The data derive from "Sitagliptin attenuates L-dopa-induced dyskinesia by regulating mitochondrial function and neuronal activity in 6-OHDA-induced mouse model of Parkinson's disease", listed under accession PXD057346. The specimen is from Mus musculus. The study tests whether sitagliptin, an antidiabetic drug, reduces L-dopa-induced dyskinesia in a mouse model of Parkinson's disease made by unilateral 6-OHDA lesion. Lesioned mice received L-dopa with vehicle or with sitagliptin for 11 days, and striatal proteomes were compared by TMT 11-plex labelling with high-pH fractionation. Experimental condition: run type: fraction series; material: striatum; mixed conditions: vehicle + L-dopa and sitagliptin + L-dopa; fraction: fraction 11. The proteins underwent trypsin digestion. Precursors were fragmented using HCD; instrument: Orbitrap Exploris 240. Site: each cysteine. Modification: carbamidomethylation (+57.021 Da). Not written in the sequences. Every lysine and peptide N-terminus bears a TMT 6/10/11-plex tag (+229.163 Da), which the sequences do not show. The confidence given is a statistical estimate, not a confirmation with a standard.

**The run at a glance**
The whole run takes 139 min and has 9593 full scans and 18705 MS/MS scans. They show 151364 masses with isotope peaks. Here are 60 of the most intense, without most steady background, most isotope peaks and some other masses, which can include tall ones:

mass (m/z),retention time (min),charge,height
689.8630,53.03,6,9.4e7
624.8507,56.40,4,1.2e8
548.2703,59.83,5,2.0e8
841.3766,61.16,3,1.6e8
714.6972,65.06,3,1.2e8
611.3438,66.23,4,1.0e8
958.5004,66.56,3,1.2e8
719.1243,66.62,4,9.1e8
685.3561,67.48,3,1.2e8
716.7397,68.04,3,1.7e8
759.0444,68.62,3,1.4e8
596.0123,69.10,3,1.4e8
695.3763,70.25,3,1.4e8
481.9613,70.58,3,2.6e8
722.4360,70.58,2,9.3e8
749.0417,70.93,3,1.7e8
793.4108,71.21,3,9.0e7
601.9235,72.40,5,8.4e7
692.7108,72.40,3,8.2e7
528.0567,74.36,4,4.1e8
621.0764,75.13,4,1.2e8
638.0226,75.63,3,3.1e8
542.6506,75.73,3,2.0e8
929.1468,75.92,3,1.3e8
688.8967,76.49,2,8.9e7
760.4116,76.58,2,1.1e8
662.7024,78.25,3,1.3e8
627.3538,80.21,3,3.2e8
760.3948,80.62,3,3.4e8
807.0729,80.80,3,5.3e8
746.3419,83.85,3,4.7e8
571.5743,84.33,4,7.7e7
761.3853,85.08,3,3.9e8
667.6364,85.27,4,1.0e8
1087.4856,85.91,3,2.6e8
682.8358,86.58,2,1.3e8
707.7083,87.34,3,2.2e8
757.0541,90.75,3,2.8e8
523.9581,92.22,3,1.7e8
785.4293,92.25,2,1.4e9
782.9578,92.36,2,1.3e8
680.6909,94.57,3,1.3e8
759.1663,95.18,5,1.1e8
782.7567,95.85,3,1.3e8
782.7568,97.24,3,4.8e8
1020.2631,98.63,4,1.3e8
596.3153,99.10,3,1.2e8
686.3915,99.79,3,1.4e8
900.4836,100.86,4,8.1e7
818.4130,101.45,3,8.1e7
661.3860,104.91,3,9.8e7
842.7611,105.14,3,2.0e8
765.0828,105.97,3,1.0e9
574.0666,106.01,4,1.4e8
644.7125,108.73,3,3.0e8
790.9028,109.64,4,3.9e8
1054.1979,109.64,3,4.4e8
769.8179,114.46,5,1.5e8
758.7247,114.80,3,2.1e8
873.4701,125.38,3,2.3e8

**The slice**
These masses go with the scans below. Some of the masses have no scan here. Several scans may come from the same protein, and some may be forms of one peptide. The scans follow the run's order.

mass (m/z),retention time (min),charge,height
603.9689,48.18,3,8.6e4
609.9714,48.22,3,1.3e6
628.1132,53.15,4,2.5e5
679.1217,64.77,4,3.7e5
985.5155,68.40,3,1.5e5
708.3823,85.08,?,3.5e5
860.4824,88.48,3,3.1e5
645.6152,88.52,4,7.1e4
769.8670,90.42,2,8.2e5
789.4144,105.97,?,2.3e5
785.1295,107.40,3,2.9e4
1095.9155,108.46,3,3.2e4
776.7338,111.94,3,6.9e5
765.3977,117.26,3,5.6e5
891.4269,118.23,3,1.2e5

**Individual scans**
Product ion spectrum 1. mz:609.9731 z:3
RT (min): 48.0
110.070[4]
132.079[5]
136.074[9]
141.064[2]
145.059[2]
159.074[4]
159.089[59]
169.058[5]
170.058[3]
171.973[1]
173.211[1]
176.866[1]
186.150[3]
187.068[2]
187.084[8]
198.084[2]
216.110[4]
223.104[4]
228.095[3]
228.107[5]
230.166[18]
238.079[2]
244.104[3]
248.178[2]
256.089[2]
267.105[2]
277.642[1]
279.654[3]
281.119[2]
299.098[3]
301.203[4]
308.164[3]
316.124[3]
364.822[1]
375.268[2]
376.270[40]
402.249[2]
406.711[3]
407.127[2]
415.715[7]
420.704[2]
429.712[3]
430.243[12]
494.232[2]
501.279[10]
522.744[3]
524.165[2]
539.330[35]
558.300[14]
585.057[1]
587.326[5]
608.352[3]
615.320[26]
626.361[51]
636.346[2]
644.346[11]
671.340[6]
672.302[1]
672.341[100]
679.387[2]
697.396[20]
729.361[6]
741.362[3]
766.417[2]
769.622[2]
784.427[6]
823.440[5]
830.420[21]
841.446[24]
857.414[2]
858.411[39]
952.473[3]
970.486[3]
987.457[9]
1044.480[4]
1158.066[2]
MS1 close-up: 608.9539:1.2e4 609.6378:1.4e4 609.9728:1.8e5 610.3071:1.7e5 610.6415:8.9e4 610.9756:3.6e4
Peak labels:
y1: 376.270
y2: 539.330
y3: 626.361
y4: 697.396
y5: 784.427
y6: 841.446
y7: 970.486
b1: 301.203
b2: 430.243
b3: 501.279
b4: 558.300
b5: 615.320
b6: 672.341
b7: 858.411
b8: 987.457
b9: 1044.480
y3-H2O: 608.352
y4-H2O: 679.387
y5-H2O: 766.417
y6-H2O: 823.440
y7-H2O: 952.473
a2: 402.249
a5: 587.326
a6: 644.346
a7: 830.420
int(SA-H2O): 141.064
int(GS): 145.059
int(SA): 159.074
int(EG-H2O): 169.058
int(EG): 187.068
int(GW-CO): 216.110
int(GW): 244.104
int(WE): 316.124
imm(Y): 136.074
imm(W): 159.089
tag ion: 230.166
Peptide candidates:
1. AEAGGGWEGSASYK: 0.99
From: WW domain-binding protein 2 (Wbp2, P97765)

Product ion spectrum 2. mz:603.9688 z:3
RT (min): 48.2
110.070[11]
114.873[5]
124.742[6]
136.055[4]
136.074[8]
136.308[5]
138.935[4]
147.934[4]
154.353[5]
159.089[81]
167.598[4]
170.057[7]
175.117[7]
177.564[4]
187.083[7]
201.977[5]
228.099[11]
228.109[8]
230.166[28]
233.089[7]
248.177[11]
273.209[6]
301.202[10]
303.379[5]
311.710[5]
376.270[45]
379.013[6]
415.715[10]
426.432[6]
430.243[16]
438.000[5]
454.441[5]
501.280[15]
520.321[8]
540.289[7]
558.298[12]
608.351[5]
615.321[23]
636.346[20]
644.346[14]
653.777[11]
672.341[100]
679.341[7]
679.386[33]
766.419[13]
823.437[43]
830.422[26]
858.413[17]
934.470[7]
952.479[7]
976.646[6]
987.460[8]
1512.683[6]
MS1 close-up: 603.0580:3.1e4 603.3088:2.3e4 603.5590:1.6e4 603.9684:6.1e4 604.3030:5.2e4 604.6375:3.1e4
Against scan 1, the neutral mass is about 18.01 Da lighter. Shared peaks include scan 1's b2, b3, b4, b5, b6, b7, b8 and y1. Moved by the same mass: scan 1's y3 to 608.351, y4 to 679.386, y5 to 766.419, y6 to 823.437, y7 to 952.479.
Peak labels:
y1: 376.270
y3: 608.351
y4: 679.386
y5: 766.419
y6: 823.437
y7: 952.479
b1: 301.202
b2: 430.243
b3: 501.280
b4: 558.298
b5: 615.321
b6: 672.341
b7: 858.413
b8: 987.460
y7-H2O: 934.470
b4-H2O: 540.289
a1: 273.209
a6: 644.346
a7: 830.422
int(S(-h2o)Y): 233.089
imm(Y): 136.074
imm(W): 159.089
tag ion: 230.166
Peptide candidates:
1. AEAGGGWEGSAS(-h2o)YK: 0.85
2. none of these: 0.15
From: WW domain-binding protein 2 (Wbp2, P97765)

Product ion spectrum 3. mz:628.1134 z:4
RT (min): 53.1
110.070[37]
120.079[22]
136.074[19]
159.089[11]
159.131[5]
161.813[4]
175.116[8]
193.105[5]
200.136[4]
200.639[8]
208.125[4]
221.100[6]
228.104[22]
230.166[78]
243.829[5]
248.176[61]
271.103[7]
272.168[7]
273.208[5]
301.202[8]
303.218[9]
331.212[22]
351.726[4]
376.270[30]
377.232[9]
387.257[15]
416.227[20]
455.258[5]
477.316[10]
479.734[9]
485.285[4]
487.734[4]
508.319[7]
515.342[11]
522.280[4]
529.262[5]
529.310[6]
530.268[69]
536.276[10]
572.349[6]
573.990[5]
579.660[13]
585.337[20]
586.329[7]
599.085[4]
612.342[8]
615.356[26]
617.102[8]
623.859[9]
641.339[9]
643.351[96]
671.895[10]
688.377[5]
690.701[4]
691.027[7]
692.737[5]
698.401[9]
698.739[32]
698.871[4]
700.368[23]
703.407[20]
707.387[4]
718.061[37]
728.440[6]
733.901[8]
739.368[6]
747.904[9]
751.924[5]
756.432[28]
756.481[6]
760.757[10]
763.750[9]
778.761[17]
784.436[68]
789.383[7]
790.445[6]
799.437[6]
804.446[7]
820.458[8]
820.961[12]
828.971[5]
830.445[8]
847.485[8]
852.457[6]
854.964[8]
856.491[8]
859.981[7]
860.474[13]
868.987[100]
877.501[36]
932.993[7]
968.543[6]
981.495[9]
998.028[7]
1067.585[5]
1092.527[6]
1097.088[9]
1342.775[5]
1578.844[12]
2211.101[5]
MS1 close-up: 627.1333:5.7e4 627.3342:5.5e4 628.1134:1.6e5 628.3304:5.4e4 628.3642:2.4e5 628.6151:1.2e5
Peak labels:
y1: 376.270
y4²⁺: 387.257
y6²⁺: 508.319
y7²⁺: 572.349
y9: 1342.775
y9²⁺: 671.895
y12²⁺: 828.971
y13²⁺: 877.501
y13³⁺: 585.337
y16³⁺: 698.739
b1: 301.202
b2: 416.227
b3: 530.268
b4: 643.351
b5: 756.432
b12²⁺: 747.904
b13²⁺: 804.446
b15²⁺: 932.993
b17²⁺: 1067.585
y2-NH3: 515.342
y4-NH3: 756.481
y12-NH3²⁺: 820.458
y13-NH3²⁺: 868.987
a1: 273.208
a4: 615.356
a5: 728.440
precursor-NH3⁴⁺: 623.859
tag ion: 230.166
y12-NH3²⁺ isotope: 820.961
Peptide candidates:
1. ADNLIPGTRAQQLEQIRK: 0.99
From: Inositol-3-phosphate synthase 1 (Isyna1, Q9JHU9)

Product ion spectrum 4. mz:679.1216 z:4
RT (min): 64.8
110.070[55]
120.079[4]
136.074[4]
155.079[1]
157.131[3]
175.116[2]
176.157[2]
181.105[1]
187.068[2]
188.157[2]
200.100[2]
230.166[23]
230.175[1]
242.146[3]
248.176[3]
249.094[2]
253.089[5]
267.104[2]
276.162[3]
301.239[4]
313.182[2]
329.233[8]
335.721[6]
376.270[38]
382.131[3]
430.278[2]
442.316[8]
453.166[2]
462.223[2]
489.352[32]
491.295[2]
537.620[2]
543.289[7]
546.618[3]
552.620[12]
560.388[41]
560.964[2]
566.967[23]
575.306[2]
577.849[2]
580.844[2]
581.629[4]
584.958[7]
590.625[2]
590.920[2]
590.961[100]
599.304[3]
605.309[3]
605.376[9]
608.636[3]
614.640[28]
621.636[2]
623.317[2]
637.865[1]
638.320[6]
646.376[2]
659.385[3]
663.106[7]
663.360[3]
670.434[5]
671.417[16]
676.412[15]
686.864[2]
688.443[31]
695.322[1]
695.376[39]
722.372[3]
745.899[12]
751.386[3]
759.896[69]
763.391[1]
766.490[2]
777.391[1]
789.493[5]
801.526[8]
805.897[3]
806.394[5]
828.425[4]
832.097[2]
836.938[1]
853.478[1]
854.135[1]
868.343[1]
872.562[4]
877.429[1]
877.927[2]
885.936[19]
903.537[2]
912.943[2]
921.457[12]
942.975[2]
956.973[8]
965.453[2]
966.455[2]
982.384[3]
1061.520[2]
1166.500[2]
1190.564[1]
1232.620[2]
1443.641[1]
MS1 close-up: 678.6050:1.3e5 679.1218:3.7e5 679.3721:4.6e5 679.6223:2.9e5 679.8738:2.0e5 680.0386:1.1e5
Peak labels:
y1: 376.270
y2: 489.352
y3: 560.388
y4: 688.443
y5: 801.526
y6: 872.562
y12²⁺: 777.391
b1: 329.233
b2: 442.316
b3: 605.376
b4: 676.412
b5: 789.493
b6: 903.537
b8²⁺: 580.844
b9²⁺: 637.865
b10²⁺: 695.376
b11²⁺: 759.896
b12²⁺: 828.425
b12³⁺: 552.620
b13²⁺: 885.936
b13³⁺: 590.961
b14²⁺: 921.457
b14³⁺: 614.640
b15²⁺: 956.973
b15³⁺: 638.320
y4-H2O: 670.434
y4-NH3: 671.417
b10-NH3²⁺: 686.864
b11-NH3²⁺: 751.386
b13-NH3²⁺: 877.429
b14-NH3²⁺: 912.943
a1: 301.239
int(DA): 187.068
int(QA): 200.100
int(IQ): 242.146
int(EH-H2O): 249.094
int(HD): 253.089
int(EH): 267.104
int(AIQ): 313.182
int(DEH): 382.131
int(EHDA): 453.166
imm(H): 110.070
imm(Y): 136.074
tag ion: 230.166
b13-NH3²⁺ isotope: 877.927
Peptide candidates:
1. VIYALNTRNDEHDAAIQALK: 0.99
From: Family with sequence similarity 184, member A (Fam184a, E9PW83)

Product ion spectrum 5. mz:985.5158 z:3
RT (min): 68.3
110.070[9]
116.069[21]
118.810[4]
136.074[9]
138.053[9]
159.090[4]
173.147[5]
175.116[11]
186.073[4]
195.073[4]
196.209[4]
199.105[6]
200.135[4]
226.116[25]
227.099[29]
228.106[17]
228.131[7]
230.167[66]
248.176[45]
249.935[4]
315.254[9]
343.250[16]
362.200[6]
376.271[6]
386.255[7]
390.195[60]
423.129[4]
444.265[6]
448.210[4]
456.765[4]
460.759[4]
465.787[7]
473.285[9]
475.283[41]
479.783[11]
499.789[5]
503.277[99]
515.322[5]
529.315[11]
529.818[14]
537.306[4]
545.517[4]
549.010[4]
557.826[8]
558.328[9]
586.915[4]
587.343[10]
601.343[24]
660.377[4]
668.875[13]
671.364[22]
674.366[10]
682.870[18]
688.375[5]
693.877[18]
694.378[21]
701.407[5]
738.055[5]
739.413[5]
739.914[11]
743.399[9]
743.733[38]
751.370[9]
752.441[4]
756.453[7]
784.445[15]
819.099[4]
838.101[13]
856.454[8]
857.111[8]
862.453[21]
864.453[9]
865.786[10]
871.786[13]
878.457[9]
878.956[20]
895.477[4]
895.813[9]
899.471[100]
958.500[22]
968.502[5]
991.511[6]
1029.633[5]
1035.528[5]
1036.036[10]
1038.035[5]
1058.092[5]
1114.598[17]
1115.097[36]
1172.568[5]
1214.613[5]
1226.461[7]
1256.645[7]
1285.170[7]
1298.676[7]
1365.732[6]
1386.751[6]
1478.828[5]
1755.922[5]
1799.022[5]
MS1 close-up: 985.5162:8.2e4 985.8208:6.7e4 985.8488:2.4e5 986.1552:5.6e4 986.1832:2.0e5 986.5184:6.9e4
Peak labels: no ion series assigned
Peptide candidates: not identified

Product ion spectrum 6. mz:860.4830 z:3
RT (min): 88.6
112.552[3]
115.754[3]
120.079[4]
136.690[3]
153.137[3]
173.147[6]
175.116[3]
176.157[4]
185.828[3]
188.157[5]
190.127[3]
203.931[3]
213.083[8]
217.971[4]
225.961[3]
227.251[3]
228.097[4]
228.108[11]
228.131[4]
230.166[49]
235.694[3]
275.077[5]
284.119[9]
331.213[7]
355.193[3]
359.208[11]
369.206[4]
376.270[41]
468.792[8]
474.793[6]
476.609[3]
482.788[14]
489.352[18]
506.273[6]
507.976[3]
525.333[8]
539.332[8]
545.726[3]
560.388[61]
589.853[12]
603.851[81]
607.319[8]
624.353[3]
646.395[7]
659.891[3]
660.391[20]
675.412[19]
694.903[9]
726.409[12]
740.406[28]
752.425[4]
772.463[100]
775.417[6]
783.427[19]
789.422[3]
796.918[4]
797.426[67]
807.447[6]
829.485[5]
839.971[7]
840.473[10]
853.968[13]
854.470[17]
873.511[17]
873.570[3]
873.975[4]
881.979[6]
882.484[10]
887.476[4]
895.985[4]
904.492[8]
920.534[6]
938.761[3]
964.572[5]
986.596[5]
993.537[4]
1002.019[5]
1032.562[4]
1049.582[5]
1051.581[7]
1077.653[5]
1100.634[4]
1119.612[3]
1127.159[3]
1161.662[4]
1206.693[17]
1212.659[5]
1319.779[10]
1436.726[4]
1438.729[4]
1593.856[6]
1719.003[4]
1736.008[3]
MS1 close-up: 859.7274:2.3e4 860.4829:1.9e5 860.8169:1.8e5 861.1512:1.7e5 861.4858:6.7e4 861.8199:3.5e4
Peak labels:
y1: 376.270
y2: 489.352
y3: 560.388
y4: 675.412
y5: 772.463
y6: 873.511
y7: 986.596
y8: 1100.634
b1: 359.208
b2: 506.273
b3: 607.319
b4: 964.572
b4²⁺: 482.788
b5: 1077.653
b5²⁺: 539.332
b6: 1206.693
b6²⁺: 603.851
b7: 1319.779
b7²⁺: 660.391
b8²⁺: 740.406
b9: 1593.856
b9²⁺: 797.426
b10²⁺: 853.968
b11²⁺: 904.492
b11-NH3²⁺: 895.985
b13-NH3²⁺: 1002.019
a1: 331.213
int(PD): 213.083
int(NL): 228.131
int(CN): 275.077
int(PDA): 284.119
imm(F): 120.079
tag ion: 230.166
b10²⁺ isotope: 854.470
Peptide candidates:
1. EFTKLEICNLTPDALK: 0.99
From: Calpain-1 catalytic subunit (Capn1, O35350)

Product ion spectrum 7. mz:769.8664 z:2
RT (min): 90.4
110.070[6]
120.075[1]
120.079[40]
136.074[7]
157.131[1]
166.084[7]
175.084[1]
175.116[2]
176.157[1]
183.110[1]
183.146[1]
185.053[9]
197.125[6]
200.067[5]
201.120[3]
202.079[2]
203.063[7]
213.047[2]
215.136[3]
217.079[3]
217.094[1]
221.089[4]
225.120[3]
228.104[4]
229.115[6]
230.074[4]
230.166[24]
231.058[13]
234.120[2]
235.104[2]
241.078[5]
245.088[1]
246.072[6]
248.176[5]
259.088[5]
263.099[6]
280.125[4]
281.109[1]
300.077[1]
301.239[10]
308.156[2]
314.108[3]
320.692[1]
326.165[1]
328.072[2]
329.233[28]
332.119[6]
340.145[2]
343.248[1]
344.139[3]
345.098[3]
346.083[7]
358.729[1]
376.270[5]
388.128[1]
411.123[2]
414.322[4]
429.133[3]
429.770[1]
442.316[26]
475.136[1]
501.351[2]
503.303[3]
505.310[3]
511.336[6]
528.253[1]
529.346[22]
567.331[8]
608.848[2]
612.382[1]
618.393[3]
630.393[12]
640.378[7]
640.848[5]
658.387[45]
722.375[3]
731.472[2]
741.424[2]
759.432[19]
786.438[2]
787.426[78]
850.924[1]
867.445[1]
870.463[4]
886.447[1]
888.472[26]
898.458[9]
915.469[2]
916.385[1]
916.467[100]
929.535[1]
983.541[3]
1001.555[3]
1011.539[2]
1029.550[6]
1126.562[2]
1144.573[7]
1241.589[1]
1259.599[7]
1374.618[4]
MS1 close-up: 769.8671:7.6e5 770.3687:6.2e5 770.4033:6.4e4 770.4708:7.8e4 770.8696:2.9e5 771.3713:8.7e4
Peak labels:
y1: 166.084
y2: 280.125
b1: 329.233
b2: 442.316
b3: 529.346
b4: 658.387
b5: 787.426
b6: 916.467
b7: 1029.550
b8: 1144.573
b9: 1259.599
y2-NH3: 263.099
b3-H2O: 511.336
b4-H2O: 640.378
b6-H2O: 898.458
b7-H2O: 1011.539
b8-H2O: 1126.562
b9-H2O: 1241.589
a1: 301.239
a2: 414.322
a3: 501.351
a4: 630.393
a5: 759.432
a6: 888.472
a7: 1001.555
int(LS-H2O): 183.110
int(LS): 201.120
int(DN-CO): 202.079
int(DD-CO): 203.063
int(SE): 217.079
int(ID): 229.115
int(DN): 230.074
int(DD): 231.058
int(EE-H2O): 241.078
int(EE): 259.088
int(IDD): 344.139
int(DDN): 345.098
int(EEE): 388.128
imm(F): 120.079
tag ion: 230.166
Peptide candidates:
1. VLSEEEIDDNF: 0.99
From: Calpain-1 catalytic subunit (Capn1, O35350)

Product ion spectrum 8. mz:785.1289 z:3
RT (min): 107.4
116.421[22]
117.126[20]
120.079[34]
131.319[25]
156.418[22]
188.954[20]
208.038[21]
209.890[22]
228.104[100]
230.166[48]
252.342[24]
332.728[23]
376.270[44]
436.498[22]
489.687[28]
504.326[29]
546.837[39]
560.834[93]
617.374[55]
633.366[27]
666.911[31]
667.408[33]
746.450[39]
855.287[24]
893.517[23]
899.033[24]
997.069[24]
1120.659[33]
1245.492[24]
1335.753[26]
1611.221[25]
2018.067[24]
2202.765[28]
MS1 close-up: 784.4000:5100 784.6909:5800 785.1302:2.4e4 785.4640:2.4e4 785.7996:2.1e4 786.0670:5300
Peak labels:
y1: 376.270
y2: 504.326
y3: 633.366
y4: 746.450
y5: 893.517
b5: 1120.659
b5²⁺: 560.834
b6²⁺: 617.374
b7²⁺: 666.911
imm(F): 120.079
tag ion: 230.166
b7²⁺ isotope: 667.408
Peptide candidates:
1. KLYEQLVQFIEQK: 0.99
From: Acyl-CoA dehydrogenase family member 10 (Acad10, Q8K370)

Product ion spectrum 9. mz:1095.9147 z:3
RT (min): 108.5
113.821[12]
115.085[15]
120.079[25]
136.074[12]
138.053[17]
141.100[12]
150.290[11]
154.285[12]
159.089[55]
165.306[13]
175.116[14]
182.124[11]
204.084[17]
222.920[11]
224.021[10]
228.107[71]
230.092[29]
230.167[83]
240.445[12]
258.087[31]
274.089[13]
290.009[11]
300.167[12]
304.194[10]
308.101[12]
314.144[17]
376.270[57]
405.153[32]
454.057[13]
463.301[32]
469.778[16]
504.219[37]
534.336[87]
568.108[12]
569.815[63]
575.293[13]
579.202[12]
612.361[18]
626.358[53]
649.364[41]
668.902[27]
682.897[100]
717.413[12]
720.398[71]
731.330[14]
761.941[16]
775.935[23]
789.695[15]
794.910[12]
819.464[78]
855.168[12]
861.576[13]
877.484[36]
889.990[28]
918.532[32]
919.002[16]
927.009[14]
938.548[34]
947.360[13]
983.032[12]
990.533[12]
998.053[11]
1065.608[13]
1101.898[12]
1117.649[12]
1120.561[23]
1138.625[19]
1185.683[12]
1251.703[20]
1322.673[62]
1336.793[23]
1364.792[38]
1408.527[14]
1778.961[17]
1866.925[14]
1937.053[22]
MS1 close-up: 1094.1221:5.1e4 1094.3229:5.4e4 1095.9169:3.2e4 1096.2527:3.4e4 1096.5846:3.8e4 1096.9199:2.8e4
Peak labels:
y1: 376.270
y2: 463.301
y3: 534.336
y4: 649.364
y5: 720.398
y6: 819.464
y7: 918.532
y10: 1322.673
b6: 938.548
b6²⁺: 469.778
b8: 1138.625
b8²⁺: 569.815
b9: 1251.703
b9²⁺: 626.358
b10: 1364.792
b10²⁺: 682.897
b11²⁺: 775.935
b13: 1778.961
b13²⁺: 889.990
a10: 1336.793
int(PC-CO): 230.092
int(PC): 258.087
int(LW): 300.167
int(CF): 308.101
int(PCF): 405.153
int(PCFV): 504.219
imm(F): 120.079
imm(W): 159.089
tag ion: 230.167
Peptide candidates:
1. LLRPNDAELLWLDGQPCFVVADASK: 0.99
From: Leucine-rich repeat LGI family member 4 (Lgi4, Q8K1S1)

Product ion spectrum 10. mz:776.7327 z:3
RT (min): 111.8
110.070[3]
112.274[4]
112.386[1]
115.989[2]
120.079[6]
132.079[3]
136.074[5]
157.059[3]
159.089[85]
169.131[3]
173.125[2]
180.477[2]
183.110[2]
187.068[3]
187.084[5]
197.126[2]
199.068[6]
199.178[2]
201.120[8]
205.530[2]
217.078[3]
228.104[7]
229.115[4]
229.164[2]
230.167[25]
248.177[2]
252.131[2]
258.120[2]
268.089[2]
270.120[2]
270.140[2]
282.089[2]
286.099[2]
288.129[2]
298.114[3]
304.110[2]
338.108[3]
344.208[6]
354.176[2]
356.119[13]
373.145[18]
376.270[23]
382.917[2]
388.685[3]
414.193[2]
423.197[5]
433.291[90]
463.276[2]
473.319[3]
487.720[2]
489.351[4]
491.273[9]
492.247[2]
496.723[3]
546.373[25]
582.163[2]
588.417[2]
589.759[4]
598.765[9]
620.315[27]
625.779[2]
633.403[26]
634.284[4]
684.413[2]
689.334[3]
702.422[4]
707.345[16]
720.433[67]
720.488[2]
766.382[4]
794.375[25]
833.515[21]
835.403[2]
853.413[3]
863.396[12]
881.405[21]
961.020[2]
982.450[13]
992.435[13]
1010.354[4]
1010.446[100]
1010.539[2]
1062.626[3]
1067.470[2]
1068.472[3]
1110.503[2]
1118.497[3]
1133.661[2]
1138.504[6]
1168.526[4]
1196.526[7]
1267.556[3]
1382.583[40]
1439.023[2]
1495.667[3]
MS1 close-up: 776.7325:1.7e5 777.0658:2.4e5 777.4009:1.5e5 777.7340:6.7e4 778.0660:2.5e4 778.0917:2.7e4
Peak labels:
y1: 376.270
y2: 433.291
y3: 546.373
y4: 633.403
y5: 720.433
y6: 833.515
b1: 344.208
b2: 491.273
b3: 620.315
b4: 707.345
b5: 794.375
b6: 881.405
b7: 1010.446
b8: 1196.526
b9: 1267.556
b10: 1382.583
b11: 1495.667
y5-H2O: 702.422
b4-H2O: 689.334
b6-H2O: 863.396
b7-H2O: 992.435
a2: 463.276
a5: 766.382
a6: 853.413
a7: 982.450
a8: 1168.526
int(IS-CO): 173.125
int(IS-H2O): 183.110
int(AD): 187.068
int(ES-H2O): 199.068
int(IS): 201.120
int(ES): 217.078
int(DL): 229.115
int(WA): 258.120
int(ESS-H2O): 286.099
int(ESS): 304.110
int(WAD): 373.145
imm(F): 120.079
imm(W): 159.089
tag ion: 230.167
Peptide candidates:
1. NFESSSEWADLISSLGK: 0.99
From: Protein DOP1B (Dop1b, Q3UHQ6)

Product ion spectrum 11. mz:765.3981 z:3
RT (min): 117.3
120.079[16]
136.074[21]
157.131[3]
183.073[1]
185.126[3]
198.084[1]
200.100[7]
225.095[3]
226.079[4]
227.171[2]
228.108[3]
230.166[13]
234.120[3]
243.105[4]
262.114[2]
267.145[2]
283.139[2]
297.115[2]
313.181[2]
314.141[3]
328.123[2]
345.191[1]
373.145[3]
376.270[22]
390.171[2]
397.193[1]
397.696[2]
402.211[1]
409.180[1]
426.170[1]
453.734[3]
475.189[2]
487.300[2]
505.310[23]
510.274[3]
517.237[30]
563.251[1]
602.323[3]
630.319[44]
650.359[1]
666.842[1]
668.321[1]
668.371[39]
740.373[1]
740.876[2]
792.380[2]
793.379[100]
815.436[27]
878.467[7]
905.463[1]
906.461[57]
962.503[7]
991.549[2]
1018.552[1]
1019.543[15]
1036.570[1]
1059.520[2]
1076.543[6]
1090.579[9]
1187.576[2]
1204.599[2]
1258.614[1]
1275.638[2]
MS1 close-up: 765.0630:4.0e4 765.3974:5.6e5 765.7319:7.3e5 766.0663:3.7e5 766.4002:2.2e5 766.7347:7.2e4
Peak labels:
y1: 376.270
y2: 505.310
y3: 668.371
y4: 815.436
y5: 962.503
y6: 1076.543
y7: 1204.599
y8: 1275.638
b1: 345.191
b2: 402.211
b3: 517.237
b4: 630.319
b5: 793.379
b6: 906.461
b7: 1019.543
b8: 1090.579
y2-H2O: 487.300
y3-H2O: 650.359
y6-NH3: 1059.520
y7-NH3: 1187.576
y8-NH3: 1258.614
a4: 602.323
a6: 878.467
a7: 991.549
int(LA-CO): 157.131
int(LA): 185.126
int(AQ): 200.100
int(IL): 227.171
int(NF-CO): 234.120
int(QN): 243.105
int(NF): 262.114
int(LAQ): 313.181
int(AQN): 314.141
int(QNF): 390.171
int(NFF): 409.180
imm(F): 120.079
imm(Y): 136.074
tag ion: 230.166
Peptide candidates:
1. DGDLYILAQNFFYEK: 0.99
From: Heparan sulfate 2-O-sulfotransferase 1 (Hs2st1, Q8R3H7)

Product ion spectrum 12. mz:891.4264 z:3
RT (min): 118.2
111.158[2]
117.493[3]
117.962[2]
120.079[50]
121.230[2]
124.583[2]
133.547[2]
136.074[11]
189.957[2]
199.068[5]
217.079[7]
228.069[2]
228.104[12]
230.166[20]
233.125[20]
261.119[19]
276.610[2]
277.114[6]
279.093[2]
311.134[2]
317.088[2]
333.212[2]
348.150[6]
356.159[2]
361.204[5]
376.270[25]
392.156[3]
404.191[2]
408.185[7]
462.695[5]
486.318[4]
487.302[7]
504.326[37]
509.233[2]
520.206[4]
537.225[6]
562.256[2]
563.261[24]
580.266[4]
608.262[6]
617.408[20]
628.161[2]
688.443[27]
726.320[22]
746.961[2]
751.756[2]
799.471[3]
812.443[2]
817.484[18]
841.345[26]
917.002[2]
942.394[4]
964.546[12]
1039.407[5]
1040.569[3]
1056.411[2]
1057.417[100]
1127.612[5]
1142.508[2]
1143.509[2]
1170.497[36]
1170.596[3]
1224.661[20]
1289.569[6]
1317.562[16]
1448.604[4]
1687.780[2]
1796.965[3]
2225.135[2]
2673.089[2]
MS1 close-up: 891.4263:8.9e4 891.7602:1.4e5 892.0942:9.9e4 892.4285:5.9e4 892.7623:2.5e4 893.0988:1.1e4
Peak labels:
y1: 376.270
y2: 504.326
y3: 617.408
y4: 688.443
y5: 817.484
y6: 964.546
y7: 1127.612
y8: 1224.661
b1: 361.204
y2-H2O: 486.318
y2-NH3: 487.302
y5-H2O: 799.471
b7-NH3: 1039.407
a1: 333.212
int(FEA): 348.150
int(MPY): 392.156
int(PYF): 408.185
int(PYFE): 537.225
int(PYFEA): 608.262
imm(F): 120.079
imm(Y): 136.074
tag ion: 230.166
Peptide candidates:
1. MSNYDTDLFMPYFEAIQK selected as M+1: 0.90
From: Alanine--tRNA ligase, cytoplasmic (Aars1, Q8BGQ7)

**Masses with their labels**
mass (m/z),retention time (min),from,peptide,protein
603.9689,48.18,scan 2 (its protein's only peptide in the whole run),AEAGGGWEGSAS(-h2o)YK,Wbp2 (rests on one peptide)
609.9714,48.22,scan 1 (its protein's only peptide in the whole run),AEAGGGWEGSASYK,Wbp2 (rests on one peptide)
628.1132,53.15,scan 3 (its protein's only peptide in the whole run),ADNLIPGTRAQQLEQIRK,Isyna1 (rests on one peptide)
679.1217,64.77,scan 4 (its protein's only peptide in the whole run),VIYALNTRNDEHDAAIQALK,Fam184a (rests on one peptide)
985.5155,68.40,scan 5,unknown,-
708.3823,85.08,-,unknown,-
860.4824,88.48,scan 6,EFTKLEICNLTPDALK,Capn1
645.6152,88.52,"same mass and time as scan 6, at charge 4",EFTKLEICNLTPDALK,Capn1
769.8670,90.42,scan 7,VLSEEEIDDNF,Capn1
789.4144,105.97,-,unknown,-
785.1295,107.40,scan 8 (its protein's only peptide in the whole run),KLYEQLVQFIEQK,Acad10 (rests on one peptide)
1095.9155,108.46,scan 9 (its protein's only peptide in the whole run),LLRPNDAELLWLDGQPCFVVADASK,Lgi4 (rests on one peptide)
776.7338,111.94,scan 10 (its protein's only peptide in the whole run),NFESSSEWADLISSLGK,Dop1b (rests on one peptide)
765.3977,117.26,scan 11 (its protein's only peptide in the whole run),DGDLYILAQNFFYEK,Hs2st1 (rests on one peptide)
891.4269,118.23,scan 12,MSNYDTDLFMPYFEAIQK selected as M+1,Aars1

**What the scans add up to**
- Scans 6 and 7: 2 peptides of Calpain-1 catalytic subunit (Capn1, O35350). These scans cover residues 344-359 and 536-546 of its 713 residues.